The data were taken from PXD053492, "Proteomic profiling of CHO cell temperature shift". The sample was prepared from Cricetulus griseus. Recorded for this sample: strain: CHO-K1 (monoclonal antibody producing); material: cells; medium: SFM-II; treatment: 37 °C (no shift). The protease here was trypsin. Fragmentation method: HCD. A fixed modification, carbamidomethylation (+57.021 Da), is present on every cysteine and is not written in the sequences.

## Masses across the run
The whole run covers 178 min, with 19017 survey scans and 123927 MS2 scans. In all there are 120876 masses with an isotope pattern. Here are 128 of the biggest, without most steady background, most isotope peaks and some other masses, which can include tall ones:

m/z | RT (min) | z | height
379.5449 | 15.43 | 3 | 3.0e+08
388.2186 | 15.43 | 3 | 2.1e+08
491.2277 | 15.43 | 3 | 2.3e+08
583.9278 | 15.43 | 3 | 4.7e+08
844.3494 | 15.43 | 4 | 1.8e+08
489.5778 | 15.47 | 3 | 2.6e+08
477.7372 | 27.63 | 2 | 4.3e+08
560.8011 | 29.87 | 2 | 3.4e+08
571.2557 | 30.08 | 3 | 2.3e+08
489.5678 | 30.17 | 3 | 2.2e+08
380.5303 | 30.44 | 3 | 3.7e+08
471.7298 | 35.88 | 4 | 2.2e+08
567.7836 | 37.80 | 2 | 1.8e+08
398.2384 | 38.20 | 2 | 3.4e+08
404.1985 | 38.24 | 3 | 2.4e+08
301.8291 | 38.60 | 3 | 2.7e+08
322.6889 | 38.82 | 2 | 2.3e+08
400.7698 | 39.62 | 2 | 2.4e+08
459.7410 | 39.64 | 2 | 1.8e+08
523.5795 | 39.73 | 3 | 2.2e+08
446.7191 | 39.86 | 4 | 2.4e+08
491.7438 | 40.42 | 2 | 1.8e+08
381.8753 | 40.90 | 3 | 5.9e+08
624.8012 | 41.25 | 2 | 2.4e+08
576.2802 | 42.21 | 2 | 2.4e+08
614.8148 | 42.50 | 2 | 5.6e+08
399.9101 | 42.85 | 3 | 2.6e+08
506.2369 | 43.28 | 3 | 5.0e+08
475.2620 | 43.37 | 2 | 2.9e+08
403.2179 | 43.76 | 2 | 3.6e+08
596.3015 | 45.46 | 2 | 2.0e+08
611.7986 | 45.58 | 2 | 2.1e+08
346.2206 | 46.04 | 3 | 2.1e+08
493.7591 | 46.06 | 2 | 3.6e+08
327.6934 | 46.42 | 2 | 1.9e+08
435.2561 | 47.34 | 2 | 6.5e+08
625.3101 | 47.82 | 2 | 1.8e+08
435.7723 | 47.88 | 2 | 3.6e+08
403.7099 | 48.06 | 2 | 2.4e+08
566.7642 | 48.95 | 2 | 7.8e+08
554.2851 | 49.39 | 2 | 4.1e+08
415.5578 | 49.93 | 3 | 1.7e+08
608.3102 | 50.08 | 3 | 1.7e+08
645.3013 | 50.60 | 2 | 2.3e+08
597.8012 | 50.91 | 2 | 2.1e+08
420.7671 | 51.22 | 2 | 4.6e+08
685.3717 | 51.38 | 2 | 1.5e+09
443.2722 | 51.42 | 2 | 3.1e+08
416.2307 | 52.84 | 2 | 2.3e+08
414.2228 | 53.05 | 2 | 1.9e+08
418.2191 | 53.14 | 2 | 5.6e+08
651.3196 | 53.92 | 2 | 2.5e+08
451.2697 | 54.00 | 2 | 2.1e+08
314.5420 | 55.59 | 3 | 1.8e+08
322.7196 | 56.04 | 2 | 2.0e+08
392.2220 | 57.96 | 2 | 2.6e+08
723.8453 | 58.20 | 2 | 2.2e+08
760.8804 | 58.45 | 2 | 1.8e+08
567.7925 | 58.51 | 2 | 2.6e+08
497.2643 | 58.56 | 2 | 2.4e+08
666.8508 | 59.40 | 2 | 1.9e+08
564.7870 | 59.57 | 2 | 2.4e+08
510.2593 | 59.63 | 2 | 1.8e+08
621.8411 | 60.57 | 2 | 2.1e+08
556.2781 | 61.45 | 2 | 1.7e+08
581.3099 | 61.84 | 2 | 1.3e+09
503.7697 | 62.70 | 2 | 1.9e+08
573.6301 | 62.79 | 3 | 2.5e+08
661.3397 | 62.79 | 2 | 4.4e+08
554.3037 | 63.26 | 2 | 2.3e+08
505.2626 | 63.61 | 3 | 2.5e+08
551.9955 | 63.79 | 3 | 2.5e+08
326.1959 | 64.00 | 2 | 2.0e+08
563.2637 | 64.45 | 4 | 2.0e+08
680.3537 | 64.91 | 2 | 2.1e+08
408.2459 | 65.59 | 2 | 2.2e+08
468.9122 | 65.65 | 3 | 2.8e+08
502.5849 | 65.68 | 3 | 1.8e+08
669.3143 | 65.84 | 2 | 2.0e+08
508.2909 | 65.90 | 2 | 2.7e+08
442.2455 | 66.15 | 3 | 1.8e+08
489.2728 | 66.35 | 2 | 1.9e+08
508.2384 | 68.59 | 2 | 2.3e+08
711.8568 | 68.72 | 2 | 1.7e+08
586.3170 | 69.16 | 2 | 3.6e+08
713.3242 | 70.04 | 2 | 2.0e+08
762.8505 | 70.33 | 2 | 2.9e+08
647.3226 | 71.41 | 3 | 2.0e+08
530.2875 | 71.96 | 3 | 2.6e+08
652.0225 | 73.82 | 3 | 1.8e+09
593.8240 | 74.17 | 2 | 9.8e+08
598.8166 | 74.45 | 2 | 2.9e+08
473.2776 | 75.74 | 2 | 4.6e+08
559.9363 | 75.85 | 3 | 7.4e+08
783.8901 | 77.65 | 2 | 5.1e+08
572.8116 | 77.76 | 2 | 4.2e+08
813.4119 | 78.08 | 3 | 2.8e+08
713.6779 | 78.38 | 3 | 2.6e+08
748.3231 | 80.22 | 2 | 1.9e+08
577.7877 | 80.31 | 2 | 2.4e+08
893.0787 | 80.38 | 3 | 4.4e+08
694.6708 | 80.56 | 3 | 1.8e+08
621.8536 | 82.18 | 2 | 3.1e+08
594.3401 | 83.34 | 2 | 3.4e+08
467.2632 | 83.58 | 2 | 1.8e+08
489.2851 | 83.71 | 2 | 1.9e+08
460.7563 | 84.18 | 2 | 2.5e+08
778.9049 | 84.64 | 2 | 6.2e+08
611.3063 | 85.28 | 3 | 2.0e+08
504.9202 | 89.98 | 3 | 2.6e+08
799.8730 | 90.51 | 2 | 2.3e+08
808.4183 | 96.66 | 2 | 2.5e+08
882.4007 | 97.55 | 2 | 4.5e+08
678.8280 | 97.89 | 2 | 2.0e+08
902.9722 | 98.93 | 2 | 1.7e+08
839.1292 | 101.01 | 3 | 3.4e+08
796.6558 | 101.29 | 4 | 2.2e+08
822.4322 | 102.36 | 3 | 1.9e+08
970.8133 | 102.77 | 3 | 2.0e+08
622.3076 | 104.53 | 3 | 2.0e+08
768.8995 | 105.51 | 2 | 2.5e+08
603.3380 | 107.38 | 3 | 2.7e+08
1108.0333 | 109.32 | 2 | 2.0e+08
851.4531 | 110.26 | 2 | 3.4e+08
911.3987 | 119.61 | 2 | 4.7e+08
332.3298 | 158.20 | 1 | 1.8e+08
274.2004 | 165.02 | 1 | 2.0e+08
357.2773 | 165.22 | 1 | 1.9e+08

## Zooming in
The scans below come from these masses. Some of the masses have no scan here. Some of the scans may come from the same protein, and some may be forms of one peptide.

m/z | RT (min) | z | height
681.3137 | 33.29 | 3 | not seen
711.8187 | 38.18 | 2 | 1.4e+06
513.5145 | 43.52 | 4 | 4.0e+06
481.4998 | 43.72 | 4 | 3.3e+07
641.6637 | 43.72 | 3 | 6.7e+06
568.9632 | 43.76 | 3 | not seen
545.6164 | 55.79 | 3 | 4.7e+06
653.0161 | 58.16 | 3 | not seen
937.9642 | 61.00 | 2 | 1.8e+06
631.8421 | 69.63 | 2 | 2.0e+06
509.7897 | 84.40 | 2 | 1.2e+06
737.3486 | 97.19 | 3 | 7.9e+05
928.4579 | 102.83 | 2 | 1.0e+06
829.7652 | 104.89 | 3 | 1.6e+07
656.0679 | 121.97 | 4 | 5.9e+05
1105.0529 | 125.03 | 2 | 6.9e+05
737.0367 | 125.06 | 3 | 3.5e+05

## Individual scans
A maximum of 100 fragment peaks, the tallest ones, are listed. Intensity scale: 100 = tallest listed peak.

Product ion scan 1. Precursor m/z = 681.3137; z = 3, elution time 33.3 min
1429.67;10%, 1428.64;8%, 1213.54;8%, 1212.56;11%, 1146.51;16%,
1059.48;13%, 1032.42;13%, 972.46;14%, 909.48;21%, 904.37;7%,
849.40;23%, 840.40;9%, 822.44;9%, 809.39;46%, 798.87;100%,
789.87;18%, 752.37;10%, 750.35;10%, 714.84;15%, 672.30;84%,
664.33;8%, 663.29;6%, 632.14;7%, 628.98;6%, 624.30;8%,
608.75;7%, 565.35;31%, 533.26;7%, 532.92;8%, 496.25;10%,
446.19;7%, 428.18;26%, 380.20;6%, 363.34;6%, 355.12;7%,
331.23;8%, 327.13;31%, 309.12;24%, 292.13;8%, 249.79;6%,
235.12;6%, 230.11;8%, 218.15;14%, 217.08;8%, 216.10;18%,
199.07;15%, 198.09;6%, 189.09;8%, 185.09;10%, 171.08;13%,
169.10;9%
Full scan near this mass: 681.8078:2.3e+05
Proposed sequence: ESQTPASESSESEQPHIAK (very strong, 99%)
Source protein: Transcription termination factor 1 isoform X3 (Ttf1, A0A9J7JMF7)
Ions assigned: 218.15 -> y2, 331.23 -> y3, 565.35 -> y5, 822.44 -> y7, 909.48 -> y8, 1212.56 -> y11, 1428.64 -> y13, 714.84 -> y13++, 750.35 -> y14++, 798.87 -> y15++, 849.40 -> y16++, 217.08 -> b2, 446.19 -> b4, 789.87 -> y15-H2O++, 840.40 -> y16-H2O++, 199.07 -> b2-H2O, 327.13 -> b3-H2O, 428.18 -> b4-H2O, 189.09 -> a2, 169.10 -> int PA, 198.09 -> int SQ-H2O, 216.10 -> int SQ, 230.11 -> int QT, 235.12 -> int PH

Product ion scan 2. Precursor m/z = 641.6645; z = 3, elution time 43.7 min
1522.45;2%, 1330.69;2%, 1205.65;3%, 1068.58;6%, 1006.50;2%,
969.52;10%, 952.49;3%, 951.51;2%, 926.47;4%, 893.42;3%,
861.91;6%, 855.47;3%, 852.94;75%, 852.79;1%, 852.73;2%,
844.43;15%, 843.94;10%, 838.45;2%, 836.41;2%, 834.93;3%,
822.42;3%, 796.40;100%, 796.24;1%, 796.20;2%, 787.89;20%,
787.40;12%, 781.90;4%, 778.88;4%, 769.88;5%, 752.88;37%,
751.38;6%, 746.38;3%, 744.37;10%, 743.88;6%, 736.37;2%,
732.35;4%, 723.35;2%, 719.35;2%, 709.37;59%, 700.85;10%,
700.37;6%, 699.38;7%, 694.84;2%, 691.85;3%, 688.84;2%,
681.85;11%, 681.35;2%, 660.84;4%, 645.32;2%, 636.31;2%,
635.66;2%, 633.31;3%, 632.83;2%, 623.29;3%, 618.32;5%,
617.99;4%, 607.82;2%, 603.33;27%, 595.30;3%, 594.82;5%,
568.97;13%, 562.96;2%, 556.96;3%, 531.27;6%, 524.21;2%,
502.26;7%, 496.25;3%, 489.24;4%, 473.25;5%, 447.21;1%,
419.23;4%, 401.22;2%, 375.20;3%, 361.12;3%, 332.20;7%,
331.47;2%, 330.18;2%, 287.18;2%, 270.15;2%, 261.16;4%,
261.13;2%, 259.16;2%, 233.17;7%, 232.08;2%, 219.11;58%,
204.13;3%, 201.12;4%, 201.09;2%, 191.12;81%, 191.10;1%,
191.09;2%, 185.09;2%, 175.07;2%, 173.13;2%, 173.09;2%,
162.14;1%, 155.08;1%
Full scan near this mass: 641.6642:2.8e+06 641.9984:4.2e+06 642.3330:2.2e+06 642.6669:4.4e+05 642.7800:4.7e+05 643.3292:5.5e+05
Proposed sequence: AFLSSPDHVNRPINGNGK (very strong, 99%)
Source protein: Glutathione S-transferase (Gstp1, A0A8C2MT86)
Ions assigned: 204.13 -> y2, 375.20 -> y4, 489.24 -> y5, 699.38 -> y7, 855.47 -> y8, 969.52 -> y9, 1068.58 -> y10, 1205.65 -> y11, 603.33 -> y11++, 660.84 -> y12++, 709.37 -> y13++, 752.88 -> y14++, 796.40 -> y15++, 531.27 -> y15+++, 852.94 -> y16++, 568.97 -> y16+++, 926.47 -> y17++, 617.99 -> y17+++, 219.11 -> b2, 332.20 -> b3, 419.23 -> b4, 838.45 -> y8-NH3, 952.49 -> y9-NH3, 594.82 -> y11-NH3++, 700.37 -> y13-H2O++, 700.85 -> y13-NH3++, 743.88 -> y14-H2O++, 744.37 -> y14-NH3++, 787.40 -> y15-H2O++, 787.89 -> y15-NH3++, 843.94 -> y16-H2O++, 844.43 -> y16-NH3++, 401.22 -> b4-H2O, 191.12 -> a2, 635.66 -> prec-H2O+++, 173.13 -> int LS-CO, 175.07 -> int SS, 185.09 -> int SP, 201.12 -> int LS, 233.17 -> int FL-CO, 261.16 -> int FL, 496.25 -> int PINGN, 618.32 -> y17+++ isotope

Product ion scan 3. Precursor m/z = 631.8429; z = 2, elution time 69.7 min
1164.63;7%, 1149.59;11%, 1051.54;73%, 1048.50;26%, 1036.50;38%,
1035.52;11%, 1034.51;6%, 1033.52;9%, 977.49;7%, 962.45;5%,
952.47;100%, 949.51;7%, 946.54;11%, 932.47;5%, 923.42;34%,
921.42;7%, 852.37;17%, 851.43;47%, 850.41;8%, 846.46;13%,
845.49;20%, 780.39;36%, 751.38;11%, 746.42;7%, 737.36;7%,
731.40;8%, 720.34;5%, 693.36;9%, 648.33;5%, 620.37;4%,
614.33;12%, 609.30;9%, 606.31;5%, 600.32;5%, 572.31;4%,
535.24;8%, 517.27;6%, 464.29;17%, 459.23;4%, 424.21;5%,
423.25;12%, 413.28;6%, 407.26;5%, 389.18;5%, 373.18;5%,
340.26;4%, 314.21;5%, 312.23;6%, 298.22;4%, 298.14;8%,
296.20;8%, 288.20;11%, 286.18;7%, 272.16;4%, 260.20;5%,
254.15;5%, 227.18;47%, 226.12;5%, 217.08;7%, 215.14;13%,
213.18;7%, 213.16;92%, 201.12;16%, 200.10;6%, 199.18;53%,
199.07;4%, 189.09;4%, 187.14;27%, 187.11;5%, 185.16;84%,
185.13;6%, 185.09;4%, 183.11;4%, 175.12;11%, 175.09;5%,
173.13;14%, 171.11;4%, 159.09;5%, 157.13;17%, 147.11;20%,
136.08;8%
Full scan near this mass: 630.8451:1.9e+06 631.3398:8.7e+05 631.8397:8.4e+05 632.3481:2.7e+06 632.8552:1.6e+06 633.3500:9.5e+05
Proposed sequence: ILLADQGQSW(+3.99)K (strong, 85%)
Source protein: Glutathione S-transferase (Gstp1, A0A8C2MT86)
Ions assigned: 147.11 -> y1, 609.30 -> y5, 737.36 -> y6, 923.42 -> y8, 1036.50 -> y9, 1149.59 -> y10, 227.18 -> b2, 340.26 -> b3, 199.18 -> a2, 159.09 -> immonium W

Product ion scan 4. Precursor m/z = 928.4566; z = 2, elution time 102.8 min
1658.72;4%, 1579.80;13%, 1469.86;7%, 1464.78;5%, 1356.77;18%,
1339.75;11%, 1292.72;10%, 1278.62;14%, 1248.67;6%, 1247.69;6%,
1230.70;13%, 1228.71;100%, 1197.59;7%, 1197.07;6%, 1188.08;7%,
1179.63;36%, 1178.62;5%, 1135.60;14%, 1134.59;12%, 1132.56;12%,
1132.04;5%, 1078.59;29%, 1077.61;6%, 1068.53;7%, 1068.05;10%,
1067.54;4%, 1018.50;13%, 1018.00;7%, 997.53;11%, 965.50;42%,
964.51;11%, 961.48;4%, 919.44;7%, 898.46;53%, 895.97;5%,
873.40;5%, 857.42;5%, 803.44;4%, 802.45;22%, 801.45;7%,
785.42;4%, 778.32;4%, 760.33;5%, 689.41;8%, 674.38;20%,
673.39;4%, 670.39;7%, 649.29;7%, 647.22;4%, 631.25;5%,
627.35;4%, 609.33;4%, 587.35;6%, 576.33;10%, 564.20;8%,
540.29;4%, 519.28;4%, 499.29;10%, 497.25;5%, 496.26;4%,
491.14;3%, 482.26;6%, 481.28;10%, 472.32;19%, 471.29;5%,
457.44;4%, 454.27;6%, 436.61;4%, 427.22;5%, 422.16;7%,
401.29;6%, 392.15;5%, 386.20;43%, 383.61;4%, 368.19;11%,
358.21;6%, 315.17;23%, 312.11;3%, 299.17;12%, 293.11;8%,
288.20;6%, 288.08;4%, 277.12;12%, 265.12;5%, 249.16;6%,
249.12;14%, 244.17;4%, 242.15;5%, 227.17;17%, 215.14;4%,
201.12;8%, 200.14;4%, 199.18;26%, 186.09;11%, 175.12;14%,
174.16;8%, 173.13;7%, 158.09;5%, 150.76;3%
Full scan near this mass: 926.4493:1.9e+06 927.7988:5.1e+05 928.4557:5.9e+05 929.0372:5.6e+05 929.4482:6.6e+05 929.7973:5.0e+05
Proposed sequence: FEDGDLTLYQSN(+0.98)AILR (very strong, 99%)
Source protein: Glutathione S-transferase (Gstp1, A0A8C2MT86)
Ions assigned: 175.12 -> y1, 288.20 -> y2, 401.29 -> y3, 472.32 -> y4, 587.35 -> y5, 674.38 -> y6, 802.45 -> y7, 965.50 -> y8, 1078.59 -> y9, 1179.63 -> y10, 1292.72 -> y11, 1464.78 -> y13, 1579.80 -> y14, 277.12 -> b2, 392.15 -> b3, 564.20 -> b5, 778.32 -> b7, 158.09 -> y1-NH3, 785.42 -> y7-NH3, 760.33 -> b7-H2O, 873.40 -> b8-H2O, 249.12 -> a2, 919.44 -> prec-H2O++, 288.08 -> int DGD

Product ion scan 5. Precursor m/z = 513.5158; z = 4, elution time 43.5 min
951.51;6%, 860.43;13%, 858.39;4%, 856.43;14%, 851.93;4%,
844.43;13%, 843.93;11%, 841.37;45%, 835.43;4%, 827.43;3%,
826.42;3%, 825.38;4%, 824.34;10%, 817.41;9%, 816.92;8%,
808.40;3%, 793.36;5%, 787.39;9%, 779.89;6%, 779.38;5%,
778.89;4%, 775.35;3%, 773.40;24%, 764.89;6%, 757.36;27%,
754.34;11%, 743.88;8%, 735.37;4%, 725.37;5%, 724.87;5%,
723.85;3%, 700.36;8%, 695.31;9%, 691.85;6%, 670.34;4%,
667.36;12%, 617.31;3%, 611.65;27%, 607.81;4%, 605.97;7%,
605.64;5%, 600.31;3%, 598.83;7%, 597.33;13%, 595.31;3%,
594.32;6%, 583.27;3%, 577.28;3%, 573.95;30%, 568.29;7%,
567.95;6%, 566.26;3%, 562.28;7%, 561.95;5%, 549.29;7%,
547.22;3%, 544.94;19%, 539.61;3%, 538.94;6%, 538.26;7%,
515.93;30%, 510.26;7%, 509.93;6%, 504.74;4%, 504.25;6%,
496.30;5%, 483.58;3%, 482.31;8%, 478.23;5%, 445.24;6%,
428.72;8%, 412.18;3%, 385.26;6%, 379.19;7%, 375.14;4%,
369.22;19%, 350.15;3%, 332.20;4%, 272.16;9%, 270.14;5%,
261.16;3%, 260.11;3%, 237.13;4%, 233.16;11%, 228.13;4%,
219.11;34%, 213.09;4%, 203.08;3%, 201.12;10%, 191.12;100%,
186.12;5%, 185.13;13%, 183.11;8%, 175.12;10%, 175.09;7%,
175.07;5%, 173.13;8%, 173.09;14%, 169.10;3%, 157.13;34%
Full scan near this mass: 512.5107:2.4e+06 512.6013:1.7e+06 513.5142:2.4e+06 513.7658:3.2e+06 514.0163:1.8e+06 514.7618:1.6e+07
Against scan 2, this peptide measures about 128.06 Da heavier. Recurring here: scan 2's b2 and b3. Shifted by that mass, divided by the ion's charge: scan 2's y5 to 617.31 (y6 here), y7 to 827.43 (y8 here), y11++ to 667.36 (y12++ here), y12++ to 724.87 (y13++ here), y13++ to 773.40 (y14++ here).
Proposed sequence: AFLSSPDHVNRPINGNGKQ (very strong, 99%)
Source protein: Glutathione S-transferase (Gstp1, A0A8C2MT86)
Ions assigned: 617.31 -> y6, 827.43 -> y8, 549.29 -> y10++, 598.83 -> y11++, 667.36 -> y12++, 445.24 -> y12+++, 724.87 -> y13++, 483.58 -> y13+++, 773.40 -> y14++, 515.93 -> y14+++, 816.92 -> y15++, 544.94 -> y15+++, 611.65 -> y17+++, 219.11 -> b2, 332.20 -> b3, 860.43 -> b16++, 573.95 -> b16+++, 764.89 -> y14-NH3++, 808.40 -> y15-NH3++, 851.93 -> b16-NH3++, 191.12 -> a2, 350.15 -> int PDH, 725.37 -> y13++ isotope, 817.41 -> y15++ isotope
Likely also present: ALSSESFER/2 at m/z 513.25, with 175.12 -> y1, 185.13 -> b2, 272.16 -> b3, 538.26 -> y4, 754.34 -> y6, 841.37 -> y7

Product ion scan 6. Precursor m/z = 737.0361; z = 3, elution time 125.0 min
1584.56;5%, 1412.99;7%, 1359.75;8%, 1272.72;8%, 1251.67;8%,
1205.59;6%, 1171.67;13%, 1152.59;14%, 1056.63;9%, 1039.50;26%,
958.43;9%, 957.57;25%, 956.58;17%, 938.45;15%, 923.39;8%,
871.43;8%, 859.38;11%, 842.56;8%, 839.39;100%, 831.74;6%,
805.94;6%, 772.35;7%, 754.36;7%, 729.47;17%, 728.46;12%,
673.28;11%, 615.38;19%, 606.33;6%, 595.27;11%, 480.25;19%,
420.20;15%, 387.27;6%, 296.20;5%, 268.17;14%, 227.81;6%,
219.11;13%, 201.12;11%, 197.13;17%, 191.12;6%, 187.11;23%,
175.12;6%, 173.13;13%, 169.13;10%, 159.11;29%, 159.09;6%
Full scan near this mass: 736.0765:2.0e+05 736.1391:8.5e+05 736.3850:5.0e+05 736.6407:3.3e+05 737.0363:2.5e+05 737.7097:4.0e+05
Proposed sequence: SVLGSDANDVVITVPFDFGEK (strong, 90%)
Source protein: Heat shock 70 kDa protein 14 (Hspa14, A0A8C2LPY7)
Ions assigned: 480.25 -> y4, 595.27 -> y5, 839.39 -> y7, 420.20 -> y7++, 938.45 -> y8, 1039.50 -> y9, 1152.59 -> y10, 1251.67 -> y11, 187.11 -> b2, 859.38 -> b9, 159.11 -> a2, 169.13 -> int VP-CO, 173.13 -> int TV-CO, 197.13 -> int VP, 201.12 -> int TV

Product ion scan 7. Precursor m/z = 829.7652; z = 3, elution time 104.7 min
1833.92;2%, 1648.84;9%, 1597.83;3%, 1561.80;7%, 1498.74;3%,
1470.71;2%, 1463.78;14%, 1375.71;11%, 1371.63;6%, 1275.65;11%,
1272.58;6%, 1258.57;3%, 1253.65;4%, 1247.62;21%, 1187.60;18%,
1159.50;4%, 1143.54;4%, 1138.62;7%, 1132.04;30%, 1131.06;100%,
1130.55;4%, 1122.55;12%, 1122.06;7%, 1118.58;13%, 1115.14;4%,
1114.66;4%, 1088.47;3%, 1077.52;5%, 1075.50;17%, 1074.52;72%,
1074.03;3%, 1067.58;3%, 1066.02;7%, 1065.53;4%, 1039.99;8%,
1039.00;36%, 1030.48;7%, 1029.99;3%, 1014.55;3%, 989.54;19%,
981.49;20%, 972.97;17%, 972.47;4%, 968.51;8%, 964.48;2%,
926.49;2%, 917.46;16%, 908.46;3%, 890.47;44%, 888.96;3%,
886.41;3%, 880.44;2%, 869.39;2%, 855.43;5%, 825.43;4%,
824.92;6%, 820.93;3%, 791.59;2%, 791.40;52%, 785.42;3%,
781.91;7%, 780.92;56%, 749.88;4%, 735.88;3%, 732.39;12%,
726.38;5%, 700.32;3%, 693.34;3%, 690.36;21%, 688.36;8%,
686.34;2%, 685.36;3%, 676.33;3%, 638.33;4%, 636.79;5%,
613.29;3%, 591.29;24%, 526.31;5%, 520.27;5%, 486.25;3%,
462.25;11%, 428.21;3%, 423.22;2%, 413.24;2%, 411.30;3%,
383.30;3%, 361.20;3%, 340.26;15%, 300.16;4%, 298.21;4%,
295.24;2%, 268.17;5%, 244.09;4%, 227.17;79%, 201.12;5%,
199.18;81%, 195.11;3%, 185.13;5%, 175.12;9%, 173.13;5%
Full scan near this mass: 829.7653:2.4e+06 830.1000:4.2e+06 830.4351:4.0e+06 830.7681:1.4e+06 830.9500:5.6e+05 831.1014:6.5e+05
Compared with scan 3, the neutral mass is about 1224.60 Da heavier. The peaks in common include scan 3's b2 and b3. Shifted by that mass: that scan's y5 to 1833.92 (y15 here).
Proposed sequence: ILLADQGQSWKEEVVTVETWR (very strong, 99%)
Source protein: Glutathione S-transferase (Gstp1, A0A8C2MT86)
Ions assigned: 175.12 -> y1, 361.20 -> y2, 462.25 -> y3, 591.29 -> y4, 690.36 -> y5, 791.40 -> y6, 890.47 -> y7, 989.54 -> y8, 1118.58 -> y9, 1247.62 -> y10, 1375.71 -> y11, 688.36 -> y11++, 1561.80 -> y12, 1648.84 -> y13, 824.92 -> y13++, 888.96 -> y14++, 1833.92 -> y15, 917.46 -> y15++, 981.49 -> y16++, 1039.00 -> y17++, 1074.52 -> y18++, 1131.06 -> y19++, 1187.60 -> y20++, 227.17 -> b2, 340.26 -> b3, 411.30 -> b4, 926.49 -> b9, 685.36 -> b12++, 1498.74 -> b13, 749.88 -> b13++, 1597.83 -> b14, 880.44 -> y14-NH3++, 908.46 -> y15-H2O++, 972.97 -> y16-NH3++, 1029.99 -> y17-H2O++, 1030.48 -> y17-NH3++, 1066.02 -> y18-NH3++, 1122.06 -> y19-H2O++, 1122.55 -> y19-NH3++, 199.18 -> a2, 383.30 -> a4, 173.13 -> int VT-CO, 185.13 -> int LA, 201.12 -> int VT, 244.09 -> int DQ, 298.21 -> int LLA, 300.16 -> int LAD, 413.24 -> int LLAD, 428.21 -> int LADQ, 486.25 -> int KEEV

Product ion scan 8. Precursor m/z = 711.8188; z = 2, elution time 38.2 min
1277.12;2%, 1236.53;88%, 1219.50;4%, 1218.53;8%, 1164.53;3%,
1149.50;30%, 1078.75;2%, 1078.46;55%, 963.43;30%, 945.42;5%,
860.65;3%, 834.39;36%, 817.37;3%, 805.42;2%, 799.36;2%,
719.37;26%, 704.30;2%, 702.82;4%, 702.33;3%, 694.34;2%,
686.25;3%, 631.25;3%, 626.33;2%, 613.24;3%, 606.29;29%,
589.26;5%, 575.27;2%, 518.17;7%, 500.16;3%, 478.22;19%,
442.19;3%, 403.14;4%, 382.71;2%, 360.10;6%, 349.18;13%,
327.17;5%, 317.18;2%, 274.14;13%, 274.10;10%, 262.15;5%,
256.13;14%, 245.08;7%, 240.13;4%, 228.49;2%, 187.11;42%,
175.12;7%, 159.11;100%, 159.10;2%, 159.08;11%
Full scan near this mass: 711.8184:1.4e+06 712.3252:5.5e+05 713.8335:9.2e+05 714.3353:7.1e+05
Proposed sequence: SVSADEDLQESSR (very strong, 99%)
Source protein: Negative elongation factor E (Nelfe, A0A8C2MDK0)
Ions assigned: 175.12 -> y1, 262.15 -> y2, 349.18 -> y3, 478.22 -> y4, 606.29 -> y5, 719.37 -> y6, 834.39 -> y7, 963.43 -> y8, 1078.46 -> y9, 1149.50 -> y10, 1236.53 -> y11, 187.11 -> b2, 274.14 -> b3, 945.42 -> b9, 817.37 -> y7-NH3, 1218.53 -> y11-H2O, 1219.50 -> y11-NH3, 256.13 -> b3-H2O, 327.17 -> b4-H2O, 442.19 -> b5-H2O, 686.25 -> b7-H2O, 159.11 -> a2, 702.82 -> prec-H2O++, 159.08 -> int SA, 245.08 -> int DE, 274.10 -> int SAD, 360.10 -> int DED, 403.14 -> int SADE

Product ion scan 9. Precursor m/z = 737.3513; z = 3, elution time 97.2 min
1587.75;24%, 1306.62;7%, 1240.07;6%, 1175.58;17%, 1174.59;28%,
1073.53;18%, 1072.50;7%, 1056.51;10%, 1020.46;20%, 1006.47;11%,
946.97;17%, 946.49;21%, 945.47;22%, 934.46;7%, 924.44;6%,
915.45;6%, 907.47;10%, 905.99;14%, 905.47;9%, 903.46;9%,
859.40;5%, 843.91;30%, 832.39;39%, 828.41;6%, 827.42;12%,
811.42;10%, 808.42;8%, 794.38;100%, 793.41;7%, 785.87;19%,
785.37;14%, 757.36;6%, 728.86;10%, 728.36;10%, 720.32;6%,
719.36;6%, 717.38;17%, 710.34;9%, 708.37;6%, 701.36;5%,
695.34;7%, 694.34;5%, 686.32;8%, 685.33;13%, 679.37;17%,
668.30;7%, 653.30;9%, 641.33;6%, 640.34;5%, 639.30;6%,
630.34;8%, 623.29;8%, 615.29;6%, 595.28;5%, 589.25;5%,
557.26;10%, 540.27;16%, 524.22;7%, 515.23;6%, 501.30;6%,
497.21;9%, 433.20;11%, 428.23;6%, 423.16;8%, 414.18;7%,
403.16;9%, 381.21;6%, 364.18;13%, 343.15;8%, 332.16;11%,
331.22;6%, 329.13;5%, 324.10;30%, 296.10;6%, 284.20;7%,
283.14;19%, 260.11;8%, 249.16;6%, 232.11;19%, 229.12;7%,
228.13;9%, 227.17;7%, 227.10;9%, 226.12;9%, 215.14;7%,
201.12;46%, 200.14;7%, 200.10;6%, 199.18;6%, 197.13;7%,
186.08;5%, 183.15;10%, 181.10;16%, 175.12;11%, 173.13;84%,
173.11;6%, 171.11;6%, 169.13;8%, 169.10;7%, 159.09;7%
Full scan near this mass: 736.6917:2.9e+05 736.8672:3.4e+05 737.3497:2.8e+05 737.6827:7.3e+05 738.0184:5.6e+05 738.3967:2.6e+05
Proposed sequence: SLYCVPANMTQLFQESGHK (very strong, 99%)
Source protein: Eukaryotic translation initiation factor 2D (I79_007610, G3HAZ8)
Ions assigned: 428.23 -> y4, 557.26 -> y5, 685.33 -> y6, 832.39 -> y7, 945.47 -> y8, 1073.53 -> y9, 1174.59 -> y10, 710.34 -> y12++, 1587.75 -> y14, 794.38 -> y14++, 843.91 -> y15++, 201.12 -> b2, 364.18 -> b3, 524.22 -> b4, 623.29 -> b5, 668.30 -> y6-NH3, 1056.51 -> y9-NH3, 785.37 -> y14-H2O++, 785.87 -> y14-NH3++, 173.13 -> a2, 169.10 -> int PA, 169.13 -> int VP-CO, 186.08 -> int AN, 197.13 -> int VP, 232.11 -> int CV-CO, 260.11 -> int CV, 283.14 -> int PAN, 296.10 -> int YC-CO, 324.10 -> int YC, 423.16 -> int YCV, 515.23 -> int PANMT

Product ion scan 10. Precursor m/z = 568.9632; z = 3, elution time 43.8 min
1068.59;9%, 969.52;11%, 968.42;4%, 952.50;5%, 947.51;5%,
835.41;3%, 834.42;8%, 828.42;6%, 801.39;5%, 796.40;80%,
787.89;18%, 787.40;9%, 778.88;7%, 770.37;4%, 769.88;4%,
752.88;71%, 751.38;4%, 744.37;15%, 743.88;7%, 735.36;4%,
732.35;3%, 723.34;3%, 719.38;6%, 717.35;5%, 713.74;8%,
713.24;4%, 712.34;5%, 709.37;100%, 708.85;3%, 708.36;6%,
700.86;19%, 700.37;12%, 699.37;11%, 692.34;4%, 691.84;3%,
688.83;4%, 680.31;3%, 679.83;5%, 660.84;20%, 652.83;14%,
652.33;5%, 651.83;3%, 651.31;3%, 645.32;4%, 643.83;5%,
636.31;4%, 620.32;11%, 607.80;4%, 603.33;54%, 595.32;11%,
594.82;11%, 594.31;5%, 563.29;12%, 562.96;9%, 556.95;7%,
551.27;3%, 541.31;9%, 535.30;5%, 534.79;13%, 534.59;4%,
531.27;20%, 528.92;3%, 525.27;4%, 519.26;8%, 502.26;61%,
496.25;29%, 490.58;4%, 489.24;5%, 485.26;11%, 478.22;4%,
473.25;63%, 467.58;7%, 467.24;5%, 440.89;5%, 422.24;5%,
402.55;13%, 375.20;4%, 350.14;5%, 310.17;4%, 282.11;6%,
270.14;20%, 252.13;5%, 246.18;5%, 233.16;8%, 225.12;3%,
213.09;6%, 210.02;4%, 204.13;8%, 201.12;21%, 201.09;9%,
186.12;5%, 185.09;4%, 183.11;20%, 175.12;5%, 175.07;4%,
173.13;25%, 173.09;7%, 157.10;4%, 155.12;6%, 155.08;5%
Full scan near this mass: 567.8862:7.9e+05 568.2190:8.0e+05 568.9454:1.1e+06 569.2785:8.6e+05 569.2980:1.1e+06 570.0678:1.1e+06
Against scan 2, the neutral mass is about 218.10 Da lighter. The peaks in common include that scan's y9, y10, y11++, y12++, y13++, y14++, y15++ and y15+++. Moved by the same mass: that scan's b4 to 201.12 (b2 here).
Proposed sequence: LSSPDHVNRPINGNGK (very strong, 99%)
Source protein: Glutathione S-transferase (Gstp1, A0A8C2MT86)
Ions assigned: 204.13 -> y2, 375.20 -> y4, 489.24 -> y5, 699.37 -> y7, 969.52 -> y9, 485.26 -> y9++, 1068.59 -> y10, 534.79 -> y10++, 603.33 -> y11++, 660.84 -> y12++, 709.37 -> y13++, 473.25 -> y13+++, 752.88 -> y14++, 502.26 -> y14+++, 796.40 -> y15++, 531.27 -> y15+++, 201.12 -> b2, 751.38 -> b14++, 186.12 -> y2-H2O, 952.50 -> y9-NH3, 594.82 -> y11-NH3++, 652.33 -> y12-NH3++, 700.37 -> y13-H2O++, 700.86 -> y13-NH3++, 743.88 -> y14-H2O++, 744.37 -> y14-NH3++, 787.40 -> y15-H2O++, 787.89 -> y15-NH3++, 183.11 -> b2-H2O, 270.14 -> b3-H2O, 173.13 -> a2, 562.96 -> prec-H2O+++, 157.10 -> int SP-CO, 175.07 -> int SS, 185.09 -> int SP, 213.09 -> int PD, 350.14 -> int PDH, 563.29 -> prec-H2O+++ isotope, 595.32 -> y11-NH3++ isotope

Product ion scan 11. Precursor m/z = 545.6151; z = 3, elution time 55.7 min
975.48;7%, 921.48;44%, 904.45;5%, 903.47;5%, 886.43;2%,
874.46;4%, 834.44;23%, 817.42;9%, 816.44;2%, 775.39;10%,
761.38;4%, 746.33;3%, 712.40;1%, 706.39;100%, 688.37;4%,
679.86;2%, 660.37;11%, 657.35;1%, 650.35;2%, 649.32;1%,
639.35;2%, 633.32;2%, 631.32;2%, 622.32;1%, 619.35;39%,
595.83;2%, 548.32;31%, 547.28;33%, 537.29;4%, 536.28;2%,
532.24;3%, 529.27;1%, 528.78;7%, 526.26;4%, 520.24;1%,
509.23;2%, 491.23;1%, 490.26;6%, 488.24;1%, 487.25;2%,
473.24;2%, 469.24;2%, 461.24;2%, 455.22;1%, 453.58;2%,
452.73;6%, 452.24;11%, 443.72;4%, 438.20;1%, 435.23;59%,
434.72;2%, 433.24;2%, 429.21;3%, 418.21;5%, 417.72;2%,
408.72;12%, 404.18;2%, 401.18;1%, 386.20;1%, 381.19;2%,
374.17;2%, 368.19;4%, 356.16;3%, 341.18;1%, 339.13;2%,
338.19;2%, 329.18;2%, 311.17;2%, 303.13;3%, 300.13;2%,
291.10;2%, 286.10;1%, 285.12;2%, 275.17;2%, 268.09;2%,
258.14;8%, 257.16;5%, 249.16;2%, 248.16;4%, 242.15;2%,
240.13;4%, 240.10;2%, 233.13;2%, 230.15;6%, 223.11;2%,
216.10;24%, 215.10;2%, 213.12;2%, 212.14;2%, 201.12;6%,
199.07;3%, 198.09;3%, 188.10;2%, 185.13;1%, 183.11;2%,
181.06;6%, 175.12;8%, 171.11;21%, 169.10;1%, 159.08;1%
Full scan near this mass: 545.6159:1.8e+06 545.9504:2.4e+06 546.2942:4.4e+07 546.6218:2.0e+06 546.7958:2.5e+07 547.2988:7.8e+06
Proposed sequence: GISW(+3.99)VEVEARVETR (moderate, 75%)
Source protein: Transcription termination factor 1 isoform X3 (Ttf1, A0A9J7JMF7), if the peptide is right
Ions assigned: 175.12 -> y1, 660.37 -> y5, 171.11 -> b2, 258.14 -> b3, 547.28 -> b5, 775.39 -> b7, 904.45 -> b8, 975.48 -> b9, 487.25 -> y4-NH3, 536.28 -> y9-NH3++, 240.13 -> b3-H2O, 529.27 -> b5-H2O, 886.43 -> b8-H2O, 230.15 -> a3

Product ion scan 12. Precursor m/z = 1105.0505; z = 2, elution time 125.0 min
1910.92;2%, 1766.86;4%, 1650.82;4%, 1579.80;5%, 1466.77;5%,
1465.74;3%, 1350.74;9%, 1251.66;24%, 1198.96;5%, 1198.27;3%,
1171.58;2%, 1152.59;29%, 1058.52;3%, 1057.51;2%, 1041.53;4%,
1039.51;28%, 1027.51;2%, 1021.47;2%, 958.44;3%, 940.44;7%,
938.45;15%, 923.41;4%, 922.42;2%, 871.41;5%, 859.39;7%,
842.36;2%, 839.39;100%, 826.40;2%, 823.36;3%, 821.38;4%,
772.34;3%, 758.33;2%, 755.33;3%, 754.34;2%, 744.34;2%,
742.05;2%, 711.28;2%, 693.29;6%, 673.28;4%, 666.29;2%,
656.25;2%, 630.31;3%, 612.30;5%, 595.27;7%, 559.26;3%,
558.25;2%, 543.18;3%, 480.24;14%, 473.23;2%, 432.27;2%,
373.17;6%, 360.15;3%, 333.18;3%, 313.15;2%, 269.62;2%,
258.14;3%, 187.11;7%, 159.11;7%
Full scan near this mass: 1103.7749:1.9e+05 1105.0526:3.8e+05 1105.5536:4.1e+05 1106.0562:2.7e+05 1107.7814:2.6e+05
Same neutral mass as scan 6, in a different charge state and at about the same time. Shared peaks include that scan's b9, y4, y5, y7, y8, y9, y10 and y11.
Proposed sequence: SVLGSDANDVVITVPFDFGEK (very strong, 99%)
Source protein: Heat shock 70 kDa protein 14 (Hspa14, A0A8C2LPY7)
Ions assigned: 333.18 -> y3, 480.24 -> y4, 595.27 -> y5, 839.39 -> y7, 938.45 -> y8, 1039.51 -> y9, 1152.59 -> y10, 1251.66 -> y11, 1350.74 -> y12, 1465.74 -> y13, 1579.80 -> y14, 1650.82 -> y15, 187.11 -> b2, 559.26 -> b6, 630.31 -> b7, 744.34 -> b8, 859.39 -> b9, 958.44 -> b10, 1057.51 -> b11, 258.14 -> y2-H2O, 821.38 -> y7-H2O, 612.30 -> b7-H2O, 842.36 -> b9-NH3, 940.44 -> b10-H2O, 159.11 -> a2, 360.15 -> int PFD, 373.17 -> int LGSD, 1058.52 -> b11 isotope

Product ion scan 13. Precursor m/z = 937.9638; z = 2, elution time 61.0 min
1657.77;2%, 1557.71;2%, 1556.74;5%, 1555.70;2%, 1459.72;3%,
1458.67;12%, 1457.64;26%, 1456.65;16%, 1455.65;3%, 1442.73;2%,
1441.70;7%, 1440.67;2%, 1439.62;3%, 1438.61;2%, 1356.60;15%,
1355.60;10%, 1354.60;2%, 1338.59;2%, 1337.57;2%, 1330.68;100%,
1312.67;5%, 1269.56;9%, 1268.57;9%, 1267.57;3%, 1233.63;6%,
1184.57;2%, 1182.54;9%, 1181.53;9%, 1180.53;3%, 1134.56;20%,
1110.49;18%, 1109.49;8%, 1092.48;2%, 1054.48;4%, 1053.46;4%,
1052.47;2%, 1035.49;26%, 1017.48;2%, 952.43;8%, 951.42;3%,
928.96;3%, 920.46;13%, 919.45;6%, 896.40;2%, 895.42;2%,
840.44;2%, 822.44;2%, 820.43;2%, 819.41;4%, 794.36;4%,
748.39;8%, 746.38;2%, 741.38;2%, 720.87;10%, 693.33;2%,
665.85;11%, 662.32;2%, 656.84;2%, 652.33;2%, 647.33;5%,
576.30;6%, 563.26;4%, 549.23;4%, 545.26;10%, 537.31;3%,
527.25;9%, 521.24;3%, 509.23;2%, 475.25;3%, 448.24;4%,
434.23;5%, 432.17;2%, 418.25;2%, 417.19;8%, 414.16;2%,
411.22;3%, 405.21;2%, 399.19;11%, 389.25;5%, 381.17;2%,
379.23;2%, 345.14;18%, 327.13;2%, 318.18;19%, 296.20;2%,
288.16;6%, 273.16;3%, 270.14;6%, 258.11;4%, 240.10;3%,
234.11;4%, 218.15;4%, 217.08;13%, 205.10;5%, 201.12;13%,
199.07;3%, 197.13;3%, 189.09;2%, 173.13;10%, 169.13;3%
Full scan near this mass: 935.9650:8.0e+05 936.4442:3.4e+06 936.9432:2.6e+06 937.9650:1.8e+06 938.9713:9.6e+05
Proposed sequence: SLSEQPVVDTATATEQAK (very strong, 99%)
Source protein: Negative elongation factor E (Nelfe, A0A8C2MDK0)
Ions assigned: 218.15 -> y2, 475.25 -> y4, 576.30 -> y5, 647.33 -> y6, 748.39 -> y7, 819.41 -> y8, 920.46 -> y9, 1035.49 -> y10, 1134.56 -> y11, 1233.63 -> y12, 1330.68 -> y13, 665.85 -> y13++, 201.12 -> b2, 288.16 -> b3, 417.19 -> b4, 545.26 -> b5, 741.38 -> b7, 840.44 -> b8, 1657.77 -> b16, 1017.48 -> y10-H2O, 1312.67 -> y13-H2O, 656.84 -> y13-H2O++, 1441.70 -> y14-NH3, 720.87 -> y14-H2O++, 270.14 -> b3-H2O, 399.19 -> b4-H2O, 527.25 -> b5-H2O, 822.44 -> b8-H2O, 173.13 -> a2, 928.96 -> prec-H2O++, 169.13 -> int PV-CO, 189.09 -> int SE-CO, 197.13 -> int PV, 199.07 -> int SE-H2O, 217.08 -> int SE, 240.10 -> int EQ-H2O, 258.11 -> int EQ, 296.20 -> int PVV, 327.13 -> int SEQ-H2O, 345.14 -> int SEQ, 411.22 -> int PVVD
Likely also present: FGIVTSSAGTGTTEDTEAK/2 at m/z 936.44, with 205.10 -> b2, 318.18 -> b3, 448.24 -> y4, 563.26 -> y5, 951.42 -> y9, 1052.47 -> y10, 1109.49 -> y11, 1180.53 -> y12, 1267.57 -> y13, 1354.60 -> y14, 1455.65 -> y15

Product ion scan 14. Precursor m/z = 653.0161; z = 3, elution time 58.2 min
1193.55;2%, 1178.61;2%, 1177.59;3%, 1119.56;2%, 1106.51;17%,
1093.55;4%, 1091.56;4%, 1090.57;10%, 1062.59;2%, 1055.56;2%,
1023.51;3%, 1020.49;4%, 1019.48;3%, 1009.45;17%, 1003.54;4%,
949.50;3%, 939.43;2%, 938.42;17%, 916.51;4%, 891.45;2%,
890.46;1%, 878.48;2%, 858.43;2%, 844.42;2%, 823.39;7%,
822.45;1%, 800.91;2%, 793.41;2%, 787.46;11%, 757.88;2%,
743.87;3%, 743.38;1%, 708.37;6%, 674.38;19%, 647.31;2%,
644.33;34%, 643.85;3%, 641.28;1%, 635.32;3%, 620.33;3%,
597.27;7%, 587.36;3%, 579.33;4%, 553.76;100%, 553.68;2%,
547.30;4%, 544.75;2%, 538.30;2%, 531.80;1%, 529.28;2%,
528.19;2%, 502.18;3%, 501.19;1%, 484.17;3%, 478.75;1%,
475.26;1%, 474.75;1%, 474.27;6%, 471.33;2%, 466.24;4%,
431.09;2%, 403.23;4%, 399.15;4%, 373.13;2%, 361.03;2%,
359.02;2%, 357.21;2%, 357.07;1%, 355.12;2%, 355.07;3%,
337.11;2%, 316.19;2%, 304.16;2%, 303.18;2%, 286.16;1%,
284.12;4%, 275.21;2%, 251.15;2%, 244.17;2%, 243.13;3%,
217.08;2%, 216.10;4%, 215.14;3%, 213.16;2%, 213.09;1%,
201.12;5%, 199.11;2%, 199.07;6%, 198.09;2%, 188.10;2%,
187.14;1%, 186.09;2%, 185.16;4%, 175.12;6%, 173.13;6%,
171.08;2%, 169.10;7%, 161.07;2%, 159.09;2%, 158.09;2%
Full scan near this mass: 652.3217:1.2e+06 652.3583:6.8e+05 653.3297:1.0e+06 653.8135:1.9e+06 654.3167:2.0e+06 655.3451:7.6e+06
Proposed sequence: LKDPEKGPAPTFQPFQR picked at isotope +1 (very weak, 35%)
Source protein: Negative elongation factor E (Nelfe, A0A8C2MDK0), if the peptide is right
Ions assigned: 175.12 -> y1, 303.18 -> y2, 547.30 -> y4, 1091.56 -> y9, 357.21 -> b3, 158.09 -> y1-NH3, 743.38 -> y13-NH3++

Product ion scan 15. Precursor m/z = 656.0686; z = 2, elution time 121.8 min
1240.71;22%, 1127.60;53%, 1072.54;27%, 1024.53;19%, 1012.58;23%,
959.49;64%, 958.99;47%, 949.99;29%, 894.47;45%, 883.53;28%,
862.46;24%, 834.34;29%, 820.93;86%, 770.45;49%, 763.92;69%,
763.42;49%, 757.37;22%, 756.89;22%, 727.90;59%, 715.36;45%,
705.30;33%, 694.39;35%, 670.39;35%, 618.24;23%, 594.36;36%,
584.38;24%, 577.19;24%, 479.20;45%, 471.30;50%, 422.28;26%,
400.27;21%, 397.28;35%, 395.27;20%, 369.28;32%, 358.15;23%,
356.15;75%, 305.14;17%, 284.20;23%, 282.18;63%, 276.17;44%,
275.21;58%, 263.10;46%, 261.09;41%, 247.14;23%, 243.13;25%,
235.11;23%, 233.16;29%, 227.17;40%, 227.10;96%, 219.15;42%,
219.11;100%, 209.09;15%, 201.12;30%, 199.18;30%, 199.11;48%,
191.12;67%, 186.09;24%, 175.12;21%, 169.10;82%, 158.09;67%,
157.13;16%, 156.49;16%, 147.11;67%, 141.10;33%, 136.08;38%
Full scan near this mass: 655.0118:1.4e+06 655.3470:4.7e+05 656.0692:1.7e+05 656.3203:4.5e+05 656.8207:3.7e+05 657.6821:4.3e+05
Proposed sequence: not identified

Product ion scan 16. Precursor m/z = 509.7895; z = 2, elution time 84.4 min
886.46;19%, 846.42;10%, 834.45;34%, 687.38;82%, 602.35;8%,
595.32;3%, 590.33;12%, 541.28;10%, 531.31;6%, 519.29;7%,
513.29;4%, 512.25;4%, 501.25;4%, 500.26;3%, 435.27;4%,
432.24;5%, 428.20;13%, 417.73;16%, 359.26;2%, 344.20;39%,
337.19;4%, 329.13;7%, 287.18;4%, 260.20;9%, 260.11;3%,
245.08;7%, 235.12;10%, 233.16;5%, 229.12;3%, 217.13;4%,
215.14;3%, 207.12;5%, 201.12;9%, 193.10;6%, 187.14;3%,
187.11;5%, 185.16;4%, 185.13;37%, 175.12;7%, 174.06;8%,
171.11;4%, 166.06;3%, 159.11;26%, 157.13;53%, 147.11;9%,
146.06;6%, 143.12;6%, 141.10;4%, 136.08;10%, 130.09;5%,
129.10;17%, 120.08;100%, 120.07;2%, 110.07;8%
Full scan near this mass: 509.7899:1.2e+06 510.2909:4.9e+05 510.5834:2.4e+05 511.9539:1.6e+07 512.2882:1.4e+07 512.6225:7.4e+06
Proposed sequence: ALFPACVLK (very strong, 99%)
Source protein: ATP-dependent RNA helicase (Ddx1, A0A8C2M6G7)
Ions assigned: 147.11 -> y1, 260.20 -> y2, 359.26 -> y3, 519.29 -> y4, 590.33 -> y5, 687.38 -> y6, 344.20 -> y6++, 834.45 -> y7, 417.73 -> y7++, 185.13 -> b2, 129.10 -> y1-H2O, 130.09 -> y1-NH3, 157.13 -> a2, 260.11 -> int CV, 329.13 -> int PAC, 428.20 -> int PACV, 541.28 -> int PACVL, 120.08 -> immonium F

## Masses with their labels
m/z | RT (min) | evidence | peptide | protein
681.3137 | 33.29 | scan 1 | ESQTPASESSESEQPHIAK | Ttf1
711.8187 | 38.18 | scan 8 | SVSADEDLQESSR | Nelfe
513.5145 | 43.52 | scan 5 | AFLSSPDHVNRPINGNGKQ | Gstp1
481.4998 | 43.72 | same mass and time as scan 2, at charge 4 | AFLSSPDHVNRPINGNGK | Gstp1
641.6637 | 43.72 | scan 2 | AFLSSPDHVNRPINGNGK | Gstp1
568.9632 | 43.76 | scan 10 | LSSPDHVNRPINGNGK | Gstp1
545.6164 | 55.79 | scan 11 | GISW(+3.99)VEVEARVETR (uncertain) | Ttf1, if the peptide is right
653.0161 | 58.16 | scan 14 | LKDPEKGPAPTFQPFQR picked at isotope +1 (only a guess) | Nelfe, if the peptide is right
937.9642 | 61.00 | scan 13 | SLSEQPVVDTATATEQAK | Nelfe
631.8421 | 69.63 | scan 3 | ILLADQGQSW(+3.99)K | Gstp1
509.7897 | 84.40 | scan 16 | ALFPACVLK | Ddx1
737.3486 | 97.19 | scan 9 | SLYCVPANMTQLFQESGHK | Eukaryotic translation initiation factor 2D (G3HAZ8)
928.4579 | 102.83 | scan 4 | FEDGDLTLYQSN(+0.98)AILR | Gstp1
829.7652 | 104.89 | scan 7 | ILLADQGQSWKEEVVTVETWR | Gstp1
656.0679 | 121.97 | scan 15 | unassigned | -
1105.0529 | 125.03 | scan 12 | SVLGSDANDVVITVPFDFGEK | Hspa14
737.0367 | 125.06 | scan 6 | SVLGSDANDVVITVPFDFGEK | Hspa14

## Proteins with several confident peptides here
- Scans 2, 3, 4, 5, 7 and 10: 6 peptides of Glutathione S-transferase (Gstp1, A0A8C2MT86). These scans cover residues 20-40, 56-71 and 192-210 of its 210 residues.
- Scans 8 and 13: 2 peptides of Negative elongation factor E (Nelfe, A0A8C2MDK0). These scans cover residues 49-66 and 113-125 of its 377 residues. Scan 14 may belong here too.